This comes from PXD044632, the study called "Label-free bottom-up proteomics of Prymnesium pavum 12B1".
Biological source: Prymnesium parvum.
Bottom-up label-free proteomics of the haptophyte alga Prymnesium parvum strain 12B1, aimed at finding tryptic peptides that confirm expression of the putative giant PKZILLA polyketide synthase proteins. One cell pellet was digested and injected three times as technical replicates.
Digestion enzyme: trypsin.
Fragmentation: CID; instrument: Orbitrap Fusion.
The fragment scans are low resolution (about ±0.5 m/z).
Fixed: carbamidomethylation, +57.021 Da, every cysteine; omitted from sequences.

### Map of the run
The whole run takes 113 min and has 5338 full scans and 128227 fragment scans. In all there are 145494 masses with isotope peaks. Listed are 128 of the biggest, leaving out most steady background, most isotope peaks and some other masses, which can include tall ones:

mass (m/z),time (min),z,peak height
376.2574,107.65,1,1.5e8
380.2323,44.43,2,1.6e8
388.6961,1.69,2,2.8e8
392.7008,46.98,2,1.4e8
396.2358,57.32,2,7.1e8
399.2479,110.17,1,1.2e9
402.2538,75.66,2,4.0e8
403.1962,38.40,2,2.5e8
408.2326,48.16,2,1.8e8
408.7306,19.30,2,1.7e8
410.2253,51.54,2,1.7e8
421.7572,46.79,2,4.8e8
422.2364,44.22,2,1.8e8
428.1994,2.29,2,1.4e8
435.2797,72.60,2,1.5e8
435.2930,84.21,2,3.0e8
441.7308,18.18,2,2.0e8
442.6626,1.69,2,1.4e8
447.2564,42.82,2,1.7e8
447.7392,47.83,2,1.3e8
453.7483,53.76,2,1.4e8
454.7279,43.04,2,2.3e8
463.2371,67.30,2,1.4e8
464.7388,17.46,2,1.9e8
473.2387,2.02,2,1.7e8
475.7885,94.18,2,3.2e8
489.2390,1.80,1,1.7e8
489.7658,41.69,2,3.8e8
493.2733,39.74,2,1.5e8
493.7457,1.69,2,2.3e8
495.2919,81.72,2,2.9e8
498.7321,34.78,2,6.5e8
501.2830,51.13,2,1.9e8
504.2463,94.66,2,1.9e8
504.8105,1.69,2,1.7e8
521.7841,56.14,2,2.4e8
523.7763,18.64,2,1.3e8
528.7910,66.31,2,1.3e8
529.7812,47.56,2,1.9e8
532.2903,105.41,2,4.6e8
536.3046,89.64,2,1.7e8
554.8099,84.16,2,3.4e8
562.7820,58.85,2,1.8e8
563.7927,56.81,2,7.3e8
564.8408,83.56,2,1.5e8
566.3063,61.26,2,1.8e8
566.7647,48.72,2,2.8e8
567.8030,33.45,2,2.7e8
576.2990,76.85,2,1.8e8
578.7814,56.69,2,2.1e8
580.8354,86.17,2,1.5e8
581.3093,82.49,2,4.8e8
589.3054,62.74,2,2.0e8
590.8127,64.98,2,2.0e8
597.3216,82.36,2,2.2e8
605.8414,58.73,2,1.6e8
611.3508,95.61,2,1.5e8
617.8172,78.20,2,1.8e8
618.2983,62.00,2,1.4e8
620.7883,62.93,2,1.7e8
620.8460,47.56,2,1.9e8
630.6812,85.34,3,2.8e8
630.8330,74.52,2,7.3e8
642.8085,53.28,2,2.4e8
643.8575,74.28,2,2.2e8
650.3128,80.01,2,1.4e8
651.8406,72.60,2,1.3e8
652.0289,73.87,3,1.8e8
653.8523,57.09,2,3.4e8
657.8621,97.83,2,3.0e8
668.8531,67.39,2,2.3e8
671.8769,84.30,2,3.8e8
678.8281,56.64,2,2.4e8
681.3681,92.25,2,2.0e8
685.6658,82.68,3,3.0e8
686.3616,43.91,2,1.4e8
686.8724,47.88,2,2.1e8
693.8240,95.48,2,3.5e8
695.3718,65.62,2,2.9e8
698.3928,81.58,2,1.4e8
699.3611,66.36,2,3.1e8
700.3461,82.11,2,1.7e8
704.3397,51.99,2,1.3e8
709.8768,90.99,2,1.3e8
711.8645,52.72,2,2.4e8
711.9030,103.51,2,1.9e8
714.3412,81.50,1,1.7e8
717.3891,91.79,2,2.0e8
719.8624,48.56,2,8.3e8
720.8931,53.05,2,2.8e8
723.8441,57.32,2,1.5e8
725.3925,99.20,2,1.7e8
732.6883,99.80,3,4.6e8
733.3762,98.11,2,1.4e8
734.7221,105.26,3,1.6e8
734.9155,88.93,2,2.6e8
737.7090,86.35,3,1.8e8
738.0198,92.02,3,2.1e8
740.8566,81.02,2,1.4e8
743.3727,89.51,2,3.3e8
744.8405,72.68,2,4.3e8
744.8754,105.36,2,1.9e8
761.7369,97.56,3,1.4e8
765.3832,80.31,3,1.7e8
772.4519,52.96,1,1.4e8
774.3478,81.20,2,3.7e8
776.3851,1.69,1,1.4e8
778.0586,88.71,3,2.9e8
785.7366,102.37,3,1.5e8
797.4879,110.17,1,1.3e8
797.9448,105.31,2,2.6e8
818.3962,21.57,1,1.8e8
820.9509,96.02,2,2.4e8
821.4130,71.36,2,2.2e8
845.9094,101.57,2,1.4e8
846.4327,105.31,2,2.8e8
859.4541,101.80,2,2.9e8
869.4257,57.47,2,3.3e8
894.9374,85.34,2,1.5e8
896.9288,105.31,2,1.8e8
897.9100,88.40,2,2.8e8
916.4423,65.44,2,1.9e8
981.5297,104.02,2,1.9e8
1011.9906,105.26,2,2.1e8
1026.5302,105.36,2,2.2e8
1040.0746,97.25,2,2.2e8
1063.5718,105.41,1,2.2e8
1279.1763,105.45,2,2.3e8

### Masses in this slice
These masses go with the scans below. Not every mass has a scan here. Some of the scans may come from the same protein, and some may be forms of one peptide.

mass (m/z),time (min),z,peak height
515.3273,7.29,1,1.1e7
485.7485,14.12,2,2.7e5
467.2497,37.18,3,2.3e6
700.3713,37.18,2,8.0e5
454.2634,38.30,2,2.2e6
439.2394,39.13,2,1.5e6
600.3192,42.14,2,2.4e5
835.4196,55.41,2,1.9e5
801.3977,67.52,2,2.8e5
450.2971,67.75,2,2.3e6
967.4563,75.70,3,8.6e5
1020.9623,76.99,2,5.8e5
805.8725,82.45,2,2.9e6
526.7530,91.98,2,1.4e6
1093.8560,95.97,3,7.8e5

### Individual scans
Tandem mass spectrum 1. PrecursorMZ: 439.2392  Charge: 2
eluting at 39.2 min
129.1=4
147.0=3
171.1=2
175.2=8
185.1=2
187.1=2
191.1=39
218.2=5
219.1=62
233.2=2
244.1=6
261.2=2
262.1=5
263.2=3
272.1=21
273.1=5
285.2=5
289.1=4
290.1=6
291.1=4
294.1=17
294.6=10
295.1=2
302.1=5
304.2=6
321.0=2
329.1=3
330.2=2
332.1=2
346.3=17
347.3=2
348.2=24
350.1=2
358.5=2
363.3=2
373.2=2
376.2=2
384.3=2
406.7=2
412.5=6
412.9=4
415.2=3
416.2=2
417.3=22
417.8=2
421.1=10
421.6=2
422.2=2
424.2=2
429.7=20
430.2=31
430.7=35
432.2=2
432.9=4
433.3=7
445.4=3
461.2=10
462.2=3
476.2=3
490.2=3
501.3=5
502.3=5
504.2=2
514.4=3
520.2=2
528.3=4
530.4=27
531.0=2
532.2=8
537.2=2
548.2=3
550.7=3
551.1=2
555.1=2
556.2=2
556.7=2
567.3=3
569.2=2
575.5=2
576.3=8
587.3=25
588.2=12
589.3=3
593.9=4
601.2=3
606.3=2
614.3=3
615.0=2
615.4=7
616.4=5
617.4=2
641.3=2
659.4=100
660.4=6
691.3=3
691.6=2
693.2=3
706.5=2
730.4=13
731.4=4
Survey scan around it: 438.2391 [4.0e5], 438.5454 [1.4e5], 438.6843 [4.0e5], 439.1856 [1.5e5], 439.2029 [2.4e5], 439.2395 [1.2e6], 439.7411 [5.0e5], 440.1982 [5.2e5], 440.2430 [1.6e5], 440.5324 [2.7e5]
Annotation: 218.2 is y2 +AK, 289.1 is y3 +A, 346.3 is y4 +G, 417.3 is y5 +A, 530.4 is y6 +L, 659.4 is y7 +E, 730.4 is y8 +A, 219.1 is b2 +FA, 348.2 is b3 +E, 461.2 is b4 +L, 532.2 is b5 +A, 129.1 is y1-H2O, 514.4 is b5-H2O, 191.1 is a2, 430.7 is precursor-H2O 2+, 462.2 is b4 13C
Matches:
#1 FAELAGAAK [0.99]
Source protein: RRM domain-containing protein (AB1Y20_011048, A0AB34INU9)

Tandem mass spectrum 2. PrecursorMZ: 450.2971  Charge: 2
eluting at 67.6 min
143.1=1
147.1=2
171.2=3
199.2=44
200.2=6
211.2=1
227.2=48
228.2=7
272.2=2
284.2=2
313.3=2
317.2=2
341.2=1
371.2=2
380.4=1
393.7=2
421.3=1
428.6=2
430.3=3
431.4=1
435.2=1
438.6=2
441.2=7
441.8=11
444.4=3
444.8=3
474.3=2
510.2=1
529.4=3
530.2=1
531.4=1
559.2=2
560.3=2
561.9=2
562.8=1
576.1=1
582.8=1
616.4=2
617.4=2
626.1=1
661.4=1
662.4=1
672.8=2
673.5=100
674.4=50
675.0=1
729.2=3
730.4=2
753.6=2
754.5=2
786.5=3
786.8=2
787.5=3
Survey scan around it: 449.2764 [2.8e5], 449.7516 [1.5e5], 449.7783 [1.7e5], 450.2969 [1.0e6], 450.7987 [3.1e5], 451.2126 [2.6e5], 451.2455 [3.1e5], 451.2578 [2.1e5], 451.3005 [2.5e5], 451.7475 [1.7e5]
Annotation: 147.1 is y1 +K, 317.2 is y3 +AV, 430.3 is y4 +I, 529.4 is y5 +V, 616.4 is y6 +S, 673.5 is y7 +G, 786.5 is y8 +L, 227.2 is b2 +LL, 371.2 is b4 +GS, 753.6 is b8, 199.2 is a2, 441.2 is precursor-H2O 2+, 530.2 is y5 13C, 674.4 is y7 13C
Matches:
#1 LLGSVIAVK [0.99]
Source protein: Mitochondrial import inner membrane translocase subunit TIM17 (AB1Y20_003743, A0AB34J7Q1)

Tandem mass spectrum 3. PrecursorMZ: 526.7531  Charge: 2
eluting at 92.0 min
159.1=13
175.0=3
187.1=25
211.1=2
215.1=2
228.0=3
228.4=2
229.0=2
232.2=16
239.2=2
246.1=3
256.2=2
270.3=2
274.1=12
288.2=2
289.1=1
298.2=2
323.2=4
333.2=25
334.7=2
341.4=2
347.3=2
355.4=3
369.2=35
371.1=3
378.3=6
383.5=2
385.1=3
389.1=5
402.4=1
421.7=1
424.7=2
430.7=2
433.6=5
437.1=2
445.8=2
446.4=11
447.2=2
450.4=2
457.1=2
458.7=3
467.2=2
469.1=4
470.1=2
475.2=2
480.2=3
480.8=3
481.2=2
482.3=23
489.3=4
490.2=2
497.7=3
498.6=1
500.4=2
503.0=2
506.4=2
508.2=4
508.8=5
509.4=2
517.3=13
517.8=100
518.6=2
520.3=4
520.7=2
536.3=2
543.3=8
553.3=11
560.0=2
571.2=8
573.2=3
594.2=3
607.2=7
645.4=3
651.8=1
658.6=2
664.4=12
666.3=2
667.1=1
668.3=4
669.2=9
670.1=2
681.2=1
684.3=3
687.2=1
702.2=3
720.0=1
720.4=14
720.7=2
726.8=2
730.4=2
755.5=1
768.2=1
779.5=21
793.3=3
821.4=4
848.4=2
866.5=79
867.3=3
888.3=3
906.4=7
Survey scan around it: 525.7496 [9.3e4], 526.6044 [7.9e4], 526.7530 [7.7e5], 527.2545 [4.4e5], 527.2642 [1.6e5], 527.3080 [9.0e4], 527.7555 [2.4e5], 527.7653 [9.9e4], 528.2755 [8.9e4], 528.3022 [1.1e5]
Annotation: 333.2 is y2 +WK, 446.4 is y3 +L, 517.3 is y4 +A, 664.4 is y5 +F, 779.5 is y6 +D, 866.5 is y7 +S, 187.1 is b2 +DA, 274.1 is b3 +S, 389.1 is b4 +D, 536.3 is b5 +F, 607.2 is b6 +A, 720.4 is b7 +L, 906.4 is b8 +W, 500.4 is y4-NH3, 848.4 is y7-H2O, 256.2 is b3-H2O, 371.1 is b4-H2O, 246.1 is a3, 508.2 is a5, 517.8 is precursor-H2O 2+, 447.2 is y3 13C, 867.3 is y7 13C
Matches:
#1 DASDFALWK [0.99]
Source protein: cysteine--tRNA ligase (AB1Y20_019491, A0AB34JUA8)

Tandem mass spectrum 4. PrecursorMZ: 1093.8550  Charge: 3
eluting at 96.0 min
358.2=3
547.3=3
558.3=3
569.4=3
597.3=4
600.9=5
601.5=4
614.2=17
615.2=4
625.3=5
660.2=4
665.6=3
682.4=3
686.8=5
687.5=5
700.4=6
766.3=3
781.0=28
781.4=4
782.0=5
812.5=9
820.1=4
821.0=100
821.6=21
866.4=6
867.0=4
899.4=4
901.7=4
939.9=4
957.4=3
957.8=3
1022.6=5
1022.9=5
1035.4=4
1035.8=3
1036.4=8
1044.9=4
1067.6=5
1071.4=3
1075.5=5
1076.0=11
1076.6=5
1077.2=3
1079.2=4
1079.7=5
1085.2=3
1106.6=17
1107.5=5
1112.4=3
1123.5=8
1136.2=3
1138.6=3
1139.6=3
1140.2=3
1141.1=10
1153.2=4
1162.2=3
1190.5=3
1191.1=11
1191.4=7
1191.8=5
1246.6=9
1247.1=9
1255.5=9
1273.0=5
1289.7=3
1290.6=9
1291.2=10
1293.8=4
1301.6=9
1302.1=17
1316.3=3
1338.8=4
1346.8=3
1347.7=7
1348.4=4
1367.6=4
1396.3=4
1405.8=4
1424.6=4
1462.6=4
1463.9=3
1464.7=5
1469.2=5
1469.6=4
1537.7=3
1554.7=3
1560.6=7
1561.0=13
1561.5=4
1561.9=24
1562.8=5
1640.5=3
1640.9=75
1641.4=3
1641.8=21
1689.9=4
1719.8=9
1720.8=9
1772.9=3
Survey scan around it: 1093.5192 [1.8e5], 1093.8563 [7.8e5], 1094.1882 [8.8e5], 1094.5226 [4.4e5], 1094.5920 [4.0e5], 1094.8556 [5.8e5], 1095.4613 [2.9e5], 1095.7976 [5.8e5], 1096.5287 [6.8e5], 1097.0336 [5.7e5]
Annotation: 601.5 is y5, 812.5 is y7 +PN, 1138.6 is y10 +PTQ, 1463.9 is y13 +PPM, 1561.0 is y14 +P, 781.0 is y14 2+, 1123.5 is y20 2+, 1302.1 is y23 2+ +PPY, 1035.4 is b10, 1106.6 is b11 +A, 1719.8 is b16, 1107.5 is b11 13C, 1720.8 is b16 13C
Matches:
#1 MTAESSAPPYAPPQYQPPPMPTQPNVVMPR [0.40]
Source protein: Mitochondrial import inner membrane translocase subunit TIM17 (AB1Y20_003743, A0AB34J7Q1), if the peptide is right

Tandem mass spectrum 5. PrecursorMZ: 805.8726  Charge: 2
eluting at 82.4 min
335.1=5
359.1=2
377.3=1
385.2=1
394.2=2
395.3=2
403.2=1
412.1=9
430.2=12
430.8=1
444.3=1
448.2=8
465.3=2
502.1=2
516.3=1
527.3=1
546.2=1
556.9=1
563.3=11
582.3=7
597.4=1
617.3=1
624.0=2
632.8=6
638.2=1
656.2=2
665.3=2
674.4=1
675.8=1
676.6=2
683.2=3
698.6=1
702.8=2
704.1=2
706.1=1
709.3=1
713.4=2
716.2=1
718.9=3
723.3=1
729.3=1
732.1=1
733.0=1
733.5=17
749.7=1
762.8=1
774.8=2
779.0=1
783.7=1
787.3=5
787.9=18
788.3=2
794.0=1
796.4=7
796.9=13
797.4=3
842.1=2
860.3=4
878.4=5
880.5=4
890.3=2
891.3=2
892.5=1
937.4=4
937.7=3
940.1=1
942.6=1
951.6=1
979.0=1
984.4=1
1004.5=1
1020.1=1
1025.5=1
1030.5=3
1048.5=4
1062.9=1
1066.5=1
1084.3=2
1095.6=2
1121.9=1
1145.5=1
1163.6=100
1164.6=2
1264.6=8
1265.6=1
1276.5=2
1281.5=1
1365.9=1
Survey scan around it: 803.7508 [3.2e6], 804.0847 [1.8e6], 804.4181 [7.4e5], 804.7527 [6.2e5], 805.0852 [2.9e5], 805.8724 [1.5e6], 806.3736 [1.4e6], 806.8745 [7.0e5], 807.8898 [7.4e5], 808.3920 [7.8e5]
Annotation: 335.1 is y2 +CR, 563.3 is y4 +DI, 733.5 is y6 +GI, 880.5 is y7 +F, 937.4 is y8 +G, 1163.6 is y10 +PE, 582.3 is y10 2+, 1264.6 is y11 +T, 632.8 is y11 2+, 718.9 is y13 2+ +AT, 878.4 is b9, 624.0 is y11-H2O 2+, 713.4 is b8-H2O, 860.3 is b9-H2O, 1030.5 is b11-H2O, 430.2 is b5-H2O or y3-H2O, 448.2 is b5 or y3, 796.9 is precursor-H2O 2+, 1164.6 is y10 13C, 1265.6 is y11 13C
Matches:
#1 SSATTPEGFGIDICR [0.99]
Source protein: Uricase (AB1Y20_015332, A0AB34K0E8)

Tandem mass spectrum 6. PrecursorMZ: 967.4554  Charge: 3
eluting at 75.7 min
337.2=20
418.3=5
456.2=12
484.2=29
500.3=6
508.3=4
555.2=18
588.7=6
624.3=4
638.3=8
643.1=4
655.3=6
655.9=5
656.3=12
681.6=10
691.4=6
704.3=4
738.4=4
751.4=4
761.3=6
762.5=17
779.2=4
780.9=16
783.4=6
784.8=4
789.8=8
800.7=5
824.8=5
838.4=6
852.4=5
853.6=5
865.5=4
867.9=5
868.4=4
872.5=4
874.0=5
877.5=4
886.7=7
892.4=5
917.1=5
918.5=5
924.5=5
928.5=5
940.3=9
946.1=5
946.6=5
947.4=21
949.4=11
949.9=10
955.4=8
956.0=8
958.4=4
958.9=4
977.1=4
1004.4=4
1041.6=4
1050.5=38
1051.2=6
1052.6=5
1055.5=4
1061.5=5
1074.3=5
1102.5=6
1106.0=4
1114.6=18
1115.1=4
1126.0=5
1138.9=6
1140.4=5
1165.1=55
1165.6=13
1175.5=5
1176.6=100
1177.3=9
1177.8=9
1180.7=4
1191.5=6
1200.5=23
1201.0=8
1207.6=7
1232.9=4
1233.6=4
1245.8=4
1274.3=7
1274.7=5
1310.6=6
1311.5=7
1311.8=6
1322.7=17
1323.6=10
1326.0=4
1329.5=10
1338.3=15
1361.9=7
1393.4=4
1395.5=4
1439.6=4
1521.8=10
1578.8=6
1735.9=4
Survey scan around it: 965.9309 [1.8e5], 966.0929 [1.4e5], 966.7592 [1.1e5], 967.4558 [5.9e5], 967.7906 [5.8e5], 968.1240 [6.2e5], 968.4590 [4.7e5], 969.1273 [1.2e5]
Annotation: 418.3 is y4, 691.4 is y7 +SGE, 762.5 is y8 +A, 877.5 is y9 +D, 1176.6 is y12 +PTT, 1361.9 is y14 +GK, 681.6 is y14 2+, 780.9 is y16 2+ +AQ, 838.4 is y17 2+ +D, 940.3 is y19 2+ +GF, 1050.5 is y21 2+ +YG, 1114.6 is y22 2+ +Q, 1165.1 is y23 2+ +T, 1200.5 is y24 2+ +A, 1274.3 is y25 2+ +F, 1338.3 is y26 2+ +Q, 1177.3 is b23 2+, 484.2 is b4-NH3, 555.2 is b5-NH3, 655.3 is b6-H2O, 656.3 is b6-NH3, 783.4 is b7-H2O, 947.4 is b8-NH3, 1207.6 is b11-H2O, 1322.7 is b12-H2O, 1521.8 is b14-H2O, 337.2 is b3-NH3 or b6 2+, 1329.5 is y26-H2O 2+ or y26-NH3 2+
Matches:
#1 QPQFATQYGGFDAQGKPTTDASGEALSK [0.99]
Source protein: cysteine--tRNA ligase (AB1Y20_019491, A0AB34JUA8)

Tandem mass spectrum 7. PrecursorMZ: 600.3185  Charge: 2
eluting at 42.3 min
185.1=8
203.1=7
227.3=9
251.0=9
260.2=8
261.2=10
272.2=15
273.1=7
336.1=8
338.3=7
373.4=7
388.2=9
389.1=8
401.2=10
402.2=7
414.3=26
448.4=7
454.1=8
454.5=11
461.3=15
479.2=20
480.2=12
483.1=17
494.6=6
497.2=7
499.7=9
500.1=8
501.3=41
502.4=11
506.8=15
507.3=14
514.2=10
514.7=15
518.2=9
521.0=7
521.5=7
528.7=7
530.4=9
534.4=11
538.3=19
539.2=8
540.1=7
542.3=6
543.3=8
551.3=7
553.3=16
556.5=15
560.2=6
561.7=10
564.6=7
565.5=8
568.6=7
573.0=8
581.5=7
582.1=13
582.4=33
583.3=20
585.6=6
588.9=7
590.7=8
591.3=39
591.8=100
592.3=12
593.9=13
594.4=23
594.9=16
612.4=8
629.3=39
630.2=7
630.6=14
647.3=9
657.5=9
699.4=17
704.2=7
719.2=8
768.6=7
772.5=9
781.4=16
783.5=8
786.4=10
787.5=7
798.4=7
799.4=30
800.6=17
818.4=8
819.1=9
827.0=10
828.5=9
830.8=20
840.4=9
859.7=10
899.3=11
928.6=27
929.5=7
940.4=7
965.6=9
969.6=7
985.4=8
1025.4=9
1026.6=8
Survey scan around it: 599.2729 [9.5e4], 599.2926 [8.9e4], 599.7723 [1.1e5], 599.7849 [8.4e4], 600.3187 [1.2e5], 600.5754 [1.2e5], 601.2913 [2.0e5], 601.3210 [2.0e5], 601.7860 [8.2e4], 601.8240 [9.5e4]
Annotation: 414.3 is y4, 501.3 is y5 +S, 629.3 is y6 +Q, 799.4 is y8 +GL, 928.6 is y9 +E, 272.2 is b3 +TAV, 401.2 is b4 +E, 699.4 is b7 +GLQ, 786.4 is b8 +S, 612.4 is y6-NH3, 553.3 is b6-H2O, 591.3 is precursor-H2O 2+, 502.4 is y5 13C, 630.2 is y6 13C, 800.6 is y8 13C, 929.5 is y9 13C
Matches:
#1 TAVEGLQSPAAR [0.99]
Source protein: Auxin transport protein BIG (AB1Y20_008718, A0AB34IRA4)

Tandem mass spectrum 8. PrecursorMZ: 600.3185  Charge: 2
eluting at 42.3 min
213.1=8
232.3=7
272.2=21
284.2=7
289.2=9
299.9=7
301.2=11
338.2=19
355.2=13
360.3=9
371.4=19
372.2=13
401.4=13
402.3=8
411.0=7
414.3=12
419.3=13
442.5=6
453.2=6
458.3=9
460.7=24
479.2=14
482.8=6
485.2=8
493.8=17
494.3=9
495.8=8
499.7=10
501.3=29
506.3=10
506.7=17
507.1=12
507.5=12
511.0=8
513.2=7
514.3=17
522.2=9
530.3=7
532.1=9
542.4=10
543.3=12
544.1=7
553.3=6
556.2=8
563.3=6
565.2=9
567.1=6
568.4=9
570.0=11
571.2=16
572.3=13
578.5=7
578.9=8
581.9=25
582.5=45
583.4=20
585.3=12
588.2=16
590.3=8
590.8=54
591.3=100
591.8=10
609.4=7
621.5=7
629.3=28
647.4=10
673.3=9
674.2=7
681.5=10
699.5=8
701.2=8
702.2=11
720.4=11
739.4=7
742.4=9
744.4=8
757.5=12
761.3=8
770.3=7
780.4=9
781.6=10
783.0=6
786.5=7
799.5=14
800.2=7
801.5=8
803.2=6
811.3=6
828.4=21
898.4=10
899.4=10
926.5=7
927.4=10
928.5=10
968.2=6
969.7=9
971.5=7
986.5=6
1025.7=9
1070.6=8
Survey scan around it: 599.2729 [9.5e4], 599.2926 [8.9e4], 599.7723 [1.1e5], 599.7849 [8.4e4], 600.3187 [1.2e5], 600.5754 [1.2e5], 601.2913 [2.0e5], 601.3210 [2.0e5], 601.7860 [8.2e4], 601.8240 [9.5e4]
Same precursor as scan 7 and at about the same time. The peaks in common include scan 7's b3, b7, b8, y4, y5, y6, y8 and y9.
Annotation: 414.3 is y4, 501.3 is y5 +S, 629.3 is y6 +Q, 742.4 is y7 +L, 799.5 is y8 +G, 928.5 is y9 +E, 514.3 is y10 2+ +V, 272.2 is b3 +TAV, 458.3 is b5 +EG, 699.5 is b7 +LQ, 786.5 is b8 +S, 553.3 is b6-H2O, 926.5 is a10, 591.3 is precursor-H2O 2+
Matches:
#1 TAVEGLQSPAAR [0.99]
Source protein: Auxin transport protein BIG (AB1Y20_008718, A0AB34IRA4)

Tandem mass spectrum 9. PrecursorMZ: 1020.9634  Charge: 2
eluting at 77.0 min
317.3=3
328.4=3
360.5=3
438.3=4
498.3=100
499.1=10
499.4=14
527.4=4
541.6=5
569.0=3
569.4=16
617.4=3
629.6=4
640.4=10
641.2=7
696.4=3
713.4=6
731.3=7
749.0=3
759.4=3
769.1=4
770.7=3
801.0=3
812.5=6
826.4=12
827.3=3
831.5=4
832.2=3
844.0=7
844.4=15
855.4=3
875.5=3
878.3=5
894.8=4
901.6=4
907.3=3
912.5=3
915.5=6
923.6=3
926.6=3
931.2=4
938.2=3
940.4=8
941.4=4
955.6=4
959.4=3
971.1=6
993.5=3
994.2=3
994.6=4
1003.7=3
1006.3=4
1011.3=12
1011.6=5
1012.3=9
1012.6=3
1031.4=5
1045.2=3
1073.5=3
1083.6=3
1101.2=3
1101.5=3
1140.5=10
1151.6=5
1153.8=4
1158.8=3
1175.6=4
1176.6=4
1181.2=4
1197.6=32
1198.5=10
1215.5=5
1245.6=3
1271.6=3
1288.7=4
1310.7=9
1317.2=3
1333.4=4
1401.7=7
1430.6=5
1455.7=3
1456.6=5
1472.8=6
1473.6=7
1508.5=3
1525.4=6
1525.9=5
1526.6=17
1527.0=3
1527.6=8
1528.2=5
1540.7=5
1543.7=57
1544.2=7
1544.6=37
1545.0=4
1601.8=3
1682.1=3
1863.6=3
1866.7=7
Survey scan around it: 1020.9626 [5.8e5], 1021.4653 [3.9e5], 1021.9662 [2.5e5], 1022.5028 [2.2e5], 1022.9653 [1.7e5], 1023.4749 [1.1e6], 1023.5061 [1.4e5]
Annotation: 498.3 is y4, 569.4 is y5 +A, 640.4 is y6 +A, 940.4 is y9 +NGE, 1011.6 is y10 +A, 1140.5 is y11 +E, 1197.6 is y12 +G, 1310.7 is y13 +I, 1540.7 is y15 +DD, 731.3 is b7, 844.4 is b8 +I, 1101.5 is b11 +GEA, 1215.5 is b12 +N, 1401.7 is b14 +GE, 1543.7 is b16 +AA, 993.5 is y10-H2O, 994.6 is y10-NH3, 1083.6 is b11-H2O, 1455.7 is b15-NH3, 1526.6 is b16-NH3, 1073.5 is a11, 826.4 is y8 or b8-H2O, 941.4 is y9 13C
Matches:
#1 GGLLCDDIGEANGEAAPPER [0.99]
Source protein: RRM domain-containing protein (AB1Y20_011048, A0AB34INU9)

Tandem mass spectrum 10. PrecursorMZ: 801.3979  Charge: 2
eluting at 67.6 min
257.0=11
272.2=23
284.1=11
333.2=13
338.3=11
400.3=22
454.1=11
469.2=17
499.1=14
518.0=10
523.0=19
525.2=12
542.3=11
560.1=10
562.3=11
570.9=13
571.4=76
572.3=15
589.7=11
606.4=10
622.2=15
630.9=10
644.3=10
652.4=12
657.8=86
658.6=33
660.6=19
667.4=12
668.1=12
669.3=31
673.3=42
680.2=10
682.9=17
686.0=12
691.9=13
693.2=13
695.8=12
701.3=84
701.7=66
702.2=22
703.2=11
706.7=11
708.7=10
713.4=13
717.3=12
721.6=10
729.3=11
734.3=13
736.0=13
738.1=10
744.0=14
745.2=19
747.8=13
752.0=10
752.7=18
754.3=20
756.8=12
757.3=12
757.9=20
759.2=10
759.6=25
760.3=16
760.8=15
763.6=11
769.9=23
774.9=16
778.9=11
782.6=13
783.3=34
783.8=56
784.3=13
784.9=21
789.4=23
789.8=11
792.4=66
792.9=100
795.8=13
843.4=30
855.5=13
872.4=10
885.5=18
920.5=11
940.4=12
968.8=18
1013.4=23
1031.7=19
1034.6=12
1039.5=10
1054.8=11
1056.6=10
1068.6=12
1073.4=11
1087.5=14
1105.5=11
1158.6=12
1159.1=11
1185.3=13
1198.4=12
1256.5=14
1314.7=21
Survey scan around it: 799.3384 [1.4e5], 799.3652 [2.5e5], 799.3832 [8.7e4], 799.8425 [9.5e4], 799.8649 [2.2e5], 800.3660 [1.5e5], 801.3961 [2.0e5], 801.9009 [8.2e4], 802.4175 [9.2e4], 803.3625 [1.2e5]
Annotation: 571.4 is y5, 759.6 is y7 +GM, 872.4 is y8 +L, 1073.4 is y10 +NS, 1314.7 is y13 +PSG, 657.8 is y13 2+, 701.3 is y14 2+ +S, 843.4 is b9, 713.4 is b8-NH3, 792.9 is precursor-H2O 2+, 572.3 is y5 13C
Matches:
#1 TVSPSGNSLGMPEVAR [0.90]
Source protein: Auxin transport protein BIG (AB1Y20_008718, A0AB34IRA4)

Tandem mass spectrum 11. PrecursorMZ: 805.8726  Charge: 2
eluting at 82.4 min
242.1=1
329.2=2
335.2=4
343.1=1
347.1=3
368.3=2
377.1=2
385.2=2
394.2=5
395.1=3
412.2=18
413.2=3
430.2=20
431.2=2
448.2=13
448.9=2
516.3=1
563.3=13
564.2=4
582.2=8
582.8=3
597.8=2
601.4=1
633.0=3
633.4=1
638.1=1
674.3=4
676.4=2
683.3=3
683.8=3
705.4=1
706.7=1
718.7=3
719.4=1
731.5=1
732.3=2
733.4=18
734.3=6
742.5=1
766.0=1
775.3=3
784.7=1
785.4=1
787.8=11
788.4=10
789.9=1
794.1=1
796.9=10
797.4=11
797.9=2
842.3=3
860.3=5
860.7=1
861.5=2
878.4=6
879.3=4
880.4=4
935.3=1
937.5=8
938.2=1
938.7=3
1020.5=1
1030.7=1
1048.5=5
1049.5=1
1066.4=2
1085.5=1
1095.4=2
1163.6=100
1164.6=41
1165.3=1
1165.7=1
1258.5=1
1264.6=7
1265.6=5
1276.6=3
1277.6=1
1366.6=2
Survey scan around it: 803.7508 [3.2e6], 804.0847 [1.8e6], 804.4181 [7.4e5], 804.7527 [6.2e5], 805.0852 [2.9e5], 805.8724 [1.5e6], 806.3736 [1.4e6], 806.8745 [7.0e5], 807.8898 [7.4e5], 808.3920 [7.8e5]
Same precursor as scan 5 and at about the same time. The peaks in common include that scan's y2, y4, y6, y7, y8, y10, y11 and y11 2+.
Annotation: 335.2 is y2 +CR, 563.3 is y4 +DI, 676.4 is y5 +I, 733.4 is y6 +G, 880.4 is y7 +F, 937.5 is y8 +G, 1163.6 is y10 +PE, 1264.6 is y11 +T, 633.0 is y11 2+, 683.3 is y12 2+ +T, 347.1 is b4, 674.3 is b7 +TPE, 878.4 is b9 +GF, 1276.6 is b13, 329.2 is b4-H2O, 430.2 is b5-H2O or y3-H2O, 448.2 is b5 or y3, 796.9 is precursor-H2O 2+, 564.2 is y4 13C, 734.3 is y6 13C, 879.3 is b9 13C, 1164.6 is y10 13C, 1265.6 is y11 13C, 1277.6 is b13 13C
Matches:
#1 SSATTPEGFGIDICR [0.99]
Source protein: Uricase (AB1Y20_015332, A0AB34K0E8)

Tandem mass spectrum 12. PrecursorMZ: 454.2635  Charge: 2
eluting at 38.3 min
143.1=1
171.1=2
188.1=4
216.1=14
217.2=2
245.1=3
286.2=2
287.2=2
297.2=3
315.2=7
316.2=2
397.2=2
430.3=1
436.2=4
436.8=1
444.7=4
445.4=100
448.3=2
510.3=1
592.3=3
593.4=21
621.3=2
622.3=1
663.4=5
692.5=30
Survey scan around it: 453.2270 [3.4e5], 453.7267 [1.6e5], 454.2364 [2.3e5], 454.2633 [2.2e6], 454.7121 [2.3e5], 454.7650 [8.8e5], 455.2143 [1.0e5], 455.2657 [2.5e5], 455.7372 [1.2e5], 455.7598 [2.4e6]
Annotation: 593.4 is y5, 692.5 is y6 +V, 216.1 is b2 +NT, 315.2 is b3 +V, 188.1 is a2, 287.2 is a3, 445.4 is precursor-H2O 2+
Matches:
#1 NTVYIVAK [0.99]
Source protein: Uricase (AB1Y20_015332, A0AB34K0E8)

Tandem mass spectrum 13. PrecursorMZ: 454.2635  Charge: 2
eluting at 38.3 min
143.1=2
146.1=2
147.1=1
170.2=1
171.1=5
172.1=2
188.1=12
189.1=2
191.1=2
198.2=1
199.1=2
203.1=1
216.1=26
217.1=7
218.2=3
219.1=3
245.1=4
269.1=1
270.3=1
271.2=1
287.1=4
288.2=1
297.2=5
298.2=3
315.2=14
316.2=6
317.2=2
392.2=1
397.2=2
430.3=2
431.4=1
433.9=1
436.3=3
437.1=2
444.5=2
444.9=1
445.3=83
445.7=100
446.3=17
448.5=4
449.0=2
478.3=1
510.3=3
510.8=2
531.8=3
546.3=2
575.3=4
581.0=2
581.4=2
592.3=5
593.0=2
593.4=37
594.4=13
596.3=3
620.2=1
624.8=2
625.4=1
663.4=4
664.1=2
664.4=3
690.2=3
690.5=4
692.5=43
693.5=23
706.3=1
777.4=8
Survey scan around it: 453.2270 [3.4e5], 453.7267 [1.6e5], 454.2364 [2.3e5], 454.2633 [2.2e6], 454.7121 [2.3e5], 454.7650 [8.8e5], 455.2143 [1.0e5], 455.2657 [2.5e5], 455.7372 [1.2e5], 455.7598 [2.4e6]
The same precursor as scan 12 and at about the same time. Shared peaks include scan 12's b2, b3, y5 and y6.
Annotation: 218.2 is y2 +AK, 317.2 is y3 +V, 593.4 is y5 +YI, 692.5 is y6 +V, 397.2 is y7 2+ +T, 216.1 is b2 +NT, 315.2 is b3 +V, 690.5 is b6 +YIV, 188.1 is a2, 287.1 is a3, 445.3 is precursor-H2O 2+, 594.4 is y5 13C, 693.5 is y6 13C
Matches:
#1 NTVYIVAK [0.99]
Source protein: Uricase (AB1Y20_015332, A0AB34K0E8)

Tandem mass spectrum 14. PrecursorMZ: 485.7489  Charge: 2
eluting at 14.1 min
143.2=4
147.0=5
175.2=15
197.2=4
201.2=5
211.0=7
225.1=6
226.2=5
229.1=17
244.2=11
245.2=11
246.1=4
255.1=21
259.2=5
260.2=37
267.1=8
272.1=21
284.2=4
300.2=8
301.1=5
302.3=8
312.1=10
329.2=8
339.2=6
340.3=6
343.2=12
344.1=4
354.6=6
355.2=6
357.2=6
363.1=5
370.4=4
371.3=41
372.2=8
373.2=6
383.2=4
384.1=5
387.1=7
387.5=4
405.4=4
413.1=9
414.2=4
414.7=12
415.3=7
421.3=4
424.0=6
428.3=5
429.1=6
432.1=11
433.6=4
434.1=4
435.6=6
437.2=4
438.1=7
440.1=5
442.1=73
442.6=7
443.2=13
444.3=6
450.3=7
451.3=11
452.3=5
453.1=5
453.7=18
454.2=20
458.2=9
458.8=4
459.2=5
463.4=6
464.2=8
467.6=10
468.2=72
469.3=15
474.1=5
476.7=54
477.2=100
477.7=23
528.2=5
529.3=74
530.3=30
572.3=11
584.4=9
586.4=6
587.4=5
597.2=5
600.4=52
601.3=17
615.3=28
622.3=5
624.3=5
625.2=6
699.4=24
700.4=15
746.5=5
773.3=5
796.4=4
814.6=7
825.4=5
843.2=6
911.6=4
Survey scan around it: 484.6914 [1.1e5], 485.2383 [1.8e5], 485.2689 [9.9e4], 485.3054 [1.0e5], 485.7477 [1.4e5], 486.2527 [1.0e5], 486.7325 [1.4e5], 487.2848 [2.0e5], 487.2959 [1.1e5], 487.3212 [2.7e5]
Annotation: 175.2 is y1 +R, 432.1 is y3 +EQ, 529.3 is y4 +P, 600.4 is y5 +A, 699.4 is y6 +V, 414.7 is y7 2+ +E, 143.2 is b2 +AA, 272.1 is b3 +E, 371.3 is b4 +V, 442.1 is b5 +A, 796.4 is b8 +PEQ, 255.1 is b3-NH3, 244.2 is a3, 343.2 is a4, 477.2 is precursor-H2O 2+, 372.2 is b4 13C, 530.3 is y4 13C, 601.3 is y5 13C
Matches:
#1 AAEVAPEQR [0.99]
Source protein: Auxin transport protein BIG (AB1Y20_008718, A0AB34IRA4)

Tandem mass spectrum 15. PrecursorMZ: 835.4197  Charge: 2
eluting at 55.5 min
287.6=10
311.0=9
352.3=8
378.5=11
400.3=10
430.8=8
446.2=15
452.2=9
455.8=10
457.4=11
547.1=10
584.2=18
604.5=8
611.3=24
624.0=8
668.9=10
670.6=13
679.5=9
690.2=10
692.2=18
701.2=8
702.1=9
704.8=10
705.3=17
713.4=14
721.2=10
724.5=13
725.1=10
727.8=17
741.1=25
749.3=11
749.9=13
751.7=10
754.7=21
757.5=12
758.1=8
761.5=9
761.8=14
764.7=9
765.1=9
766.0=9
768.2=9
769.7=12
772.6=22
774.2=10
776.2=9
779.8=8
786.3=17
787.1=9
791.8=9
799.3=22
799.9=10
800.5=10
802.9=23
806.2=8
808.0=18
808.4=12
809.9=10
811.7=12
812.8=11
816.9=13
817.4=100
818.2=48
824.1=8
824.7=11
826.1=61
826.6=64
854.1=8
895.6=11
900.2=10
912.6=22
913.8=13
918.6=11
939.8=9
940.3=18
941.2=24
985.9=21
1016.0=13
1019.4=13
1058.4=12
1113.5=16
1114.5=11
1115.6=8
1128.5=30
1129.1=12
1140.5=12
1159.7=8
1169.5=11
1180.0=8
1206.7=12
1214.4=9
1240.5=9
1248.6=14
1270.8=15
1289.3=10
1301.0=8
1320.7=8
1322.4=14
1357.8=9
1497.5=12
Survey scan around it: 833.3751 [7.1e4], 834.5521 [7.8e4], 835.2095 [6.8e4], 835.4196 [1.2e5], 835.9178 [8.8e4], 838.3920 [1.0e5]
Annotation: 611.3 is y5, 758.1 is y6 +F, 1128.5 is y9 +QEI, 1357.8 is y11 +TQ, 679.5 is y11 2+, 799.3 is b8, 912.6 is b9 +I, 352.3 is y3-NH3, 826.6 is precursor-H2O 2+
Matches:
#1 GAAITQQEIFNQHGR [0.90]
Source protein: cysteine--tRNA ligase (AB1Y20_019491, A0AB34JUA8)

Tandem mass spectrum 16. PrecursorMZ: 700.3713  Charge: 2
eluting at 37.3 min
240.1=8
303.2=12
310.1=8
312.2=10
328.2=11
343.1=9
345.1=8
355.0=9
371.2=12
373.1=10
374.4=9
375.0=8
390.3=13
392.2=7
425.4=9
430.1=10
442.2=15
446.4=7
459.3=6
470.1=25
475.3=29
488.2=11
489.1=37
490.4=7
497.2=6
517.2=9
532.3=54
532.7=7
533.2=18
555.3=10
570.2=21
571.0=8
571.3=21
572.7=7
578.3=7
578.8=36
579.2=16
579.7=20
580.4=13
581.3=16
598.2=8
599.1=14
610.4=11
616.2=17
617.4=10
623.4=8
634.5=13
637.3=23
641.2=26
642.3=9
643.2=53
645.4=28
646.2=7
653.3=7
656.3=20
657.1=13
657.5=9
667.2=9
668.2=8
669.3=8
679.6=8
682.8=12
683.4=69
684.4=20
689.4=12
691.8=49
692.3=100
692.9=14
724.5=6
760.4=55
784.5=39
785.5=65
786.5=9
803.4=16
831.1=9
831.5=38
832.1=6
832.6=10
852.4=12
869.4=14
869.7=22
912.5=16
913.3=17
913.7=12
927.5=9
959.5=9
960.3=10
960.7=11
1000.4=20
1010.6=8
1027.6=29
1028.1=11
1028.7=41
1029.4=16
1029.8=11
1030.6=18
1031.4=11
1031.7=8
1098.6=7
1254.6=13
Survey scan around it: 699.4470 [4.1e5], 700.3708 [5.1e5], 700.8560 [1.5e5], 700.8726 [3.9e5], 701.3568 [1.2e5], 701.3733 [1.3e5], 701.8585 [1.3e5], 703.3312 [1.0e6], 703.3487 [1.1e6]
Annotation: 303.2 is y3 +GVK, 390.3 is y4 +S, 489.1 is y5 +V, 784.5 is y8 +PVV, 912.5 is y9 +Q, 1027.6 is y10 +D, 578.8 is y11 2+ +K, 643.2 is y12 2+ +E, 373.1 is b3 +DEK, 488.2 is b4 +D, 616.2 is b5 +Q, 355.0 is b3-H2O, 470.1 is b4-H2O, 598.2 is b5-H2O, 599.1 is b5-NH3, 345.1 is a3, 691.8 is precursor-H2O 2+, 692.3 is precursor-NH3 2+
Matches:
#1 DEKDQPVVVSGVK [0.99]
Source protein: Uricase (AB1Y20_015332, A0AB34K0E8)

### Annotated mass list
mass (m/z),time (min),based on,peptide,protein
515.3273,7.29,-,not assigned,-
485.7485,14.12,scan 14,AAEVAPEQR,Auxin transport protein BIG (A0AB34IRA4)
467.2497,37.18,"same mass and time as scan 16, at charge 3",DEKDQPVVVSGVK,Uricase (A0AB34K0E8)
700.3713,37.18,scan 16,DEKDQPVVVSGVK,Uricase (A0AB34K0E8)
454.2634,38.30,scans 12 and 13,NTVYIVAK,Uricase (A0AB34K0E8)
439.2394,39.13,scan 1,FAELAGAAK,RRM domain-containing protein (A0AB34INU9)
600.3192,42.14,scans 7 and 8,TAVEGLQSPAAR,Auxin transport protein BIG (A0AB34IRA4)
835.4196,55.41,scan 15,GAAITQQEIFNQHGR,cysteine--tRNA ligase (A0AB34JUA8)
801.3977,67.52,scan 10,TVSPSGNSLGMPEVAR,Auxin transport protein BIG (A0AB34IRA4)
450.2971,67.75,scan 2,LLGSVIAVK,Mitochondrial import inner membrane translocase subunit TIM17 (A0AB34J7Q1)
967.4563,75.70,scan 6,QPQFATQYGGFDAQGKPTTDASGEALSK,cysteine--tRNA ligase (A0AB34JUA8)
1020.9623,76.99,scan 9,GGLLCDDIGEANGEAAPPER,RRM domain-containing protein (A0AB34INU9)
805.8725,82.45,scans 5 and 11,SSATTPEGFGIDICR,Uricase (A0AB34K0E8)
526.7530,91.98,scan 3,DASDFALWK,cysteine--tRNA ligase (A0AB34JUA8)
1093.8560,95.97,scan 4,MTAESSAPPYAPPQYQPPPMPTQPNVVMPR (only a guess),"Mitochondrial import inner membrane translocase subunit TIM17 (A0AB34J7Q1), if the peptide is right"

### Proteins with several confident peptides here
- Scans 1 and 9: 2 peptides of RRM domain-containing protein (AB1Y20_011048, A0AB34INU9). These scans cover residues 60-79 and 497-505 of its 532 residues.
- Scans 3, 6 and 15: 3 peptides of cysteine--tRNA ligase (AB1Y20_019491, A0AB34JUA8). These scans cover residues 234-248, 344-352 and 717-744 of its 823 residues.
- Scans 5, 11, 12, 13 and 16: 3 peptides of Uricase (AB1Y20_015332, A0AB34K0E8). These scans cover residues 99-106, 108-122 and 174-186 of its 329 residues.
- Scans 7, 8, 10 and 14: 3 peptides of Auxin transport protein BIG (AB1Y20_008718, A0AB34IRA4). These scans cover residues 2826-2841, 2941-2949 and 4935-4946 of its 5626 residues.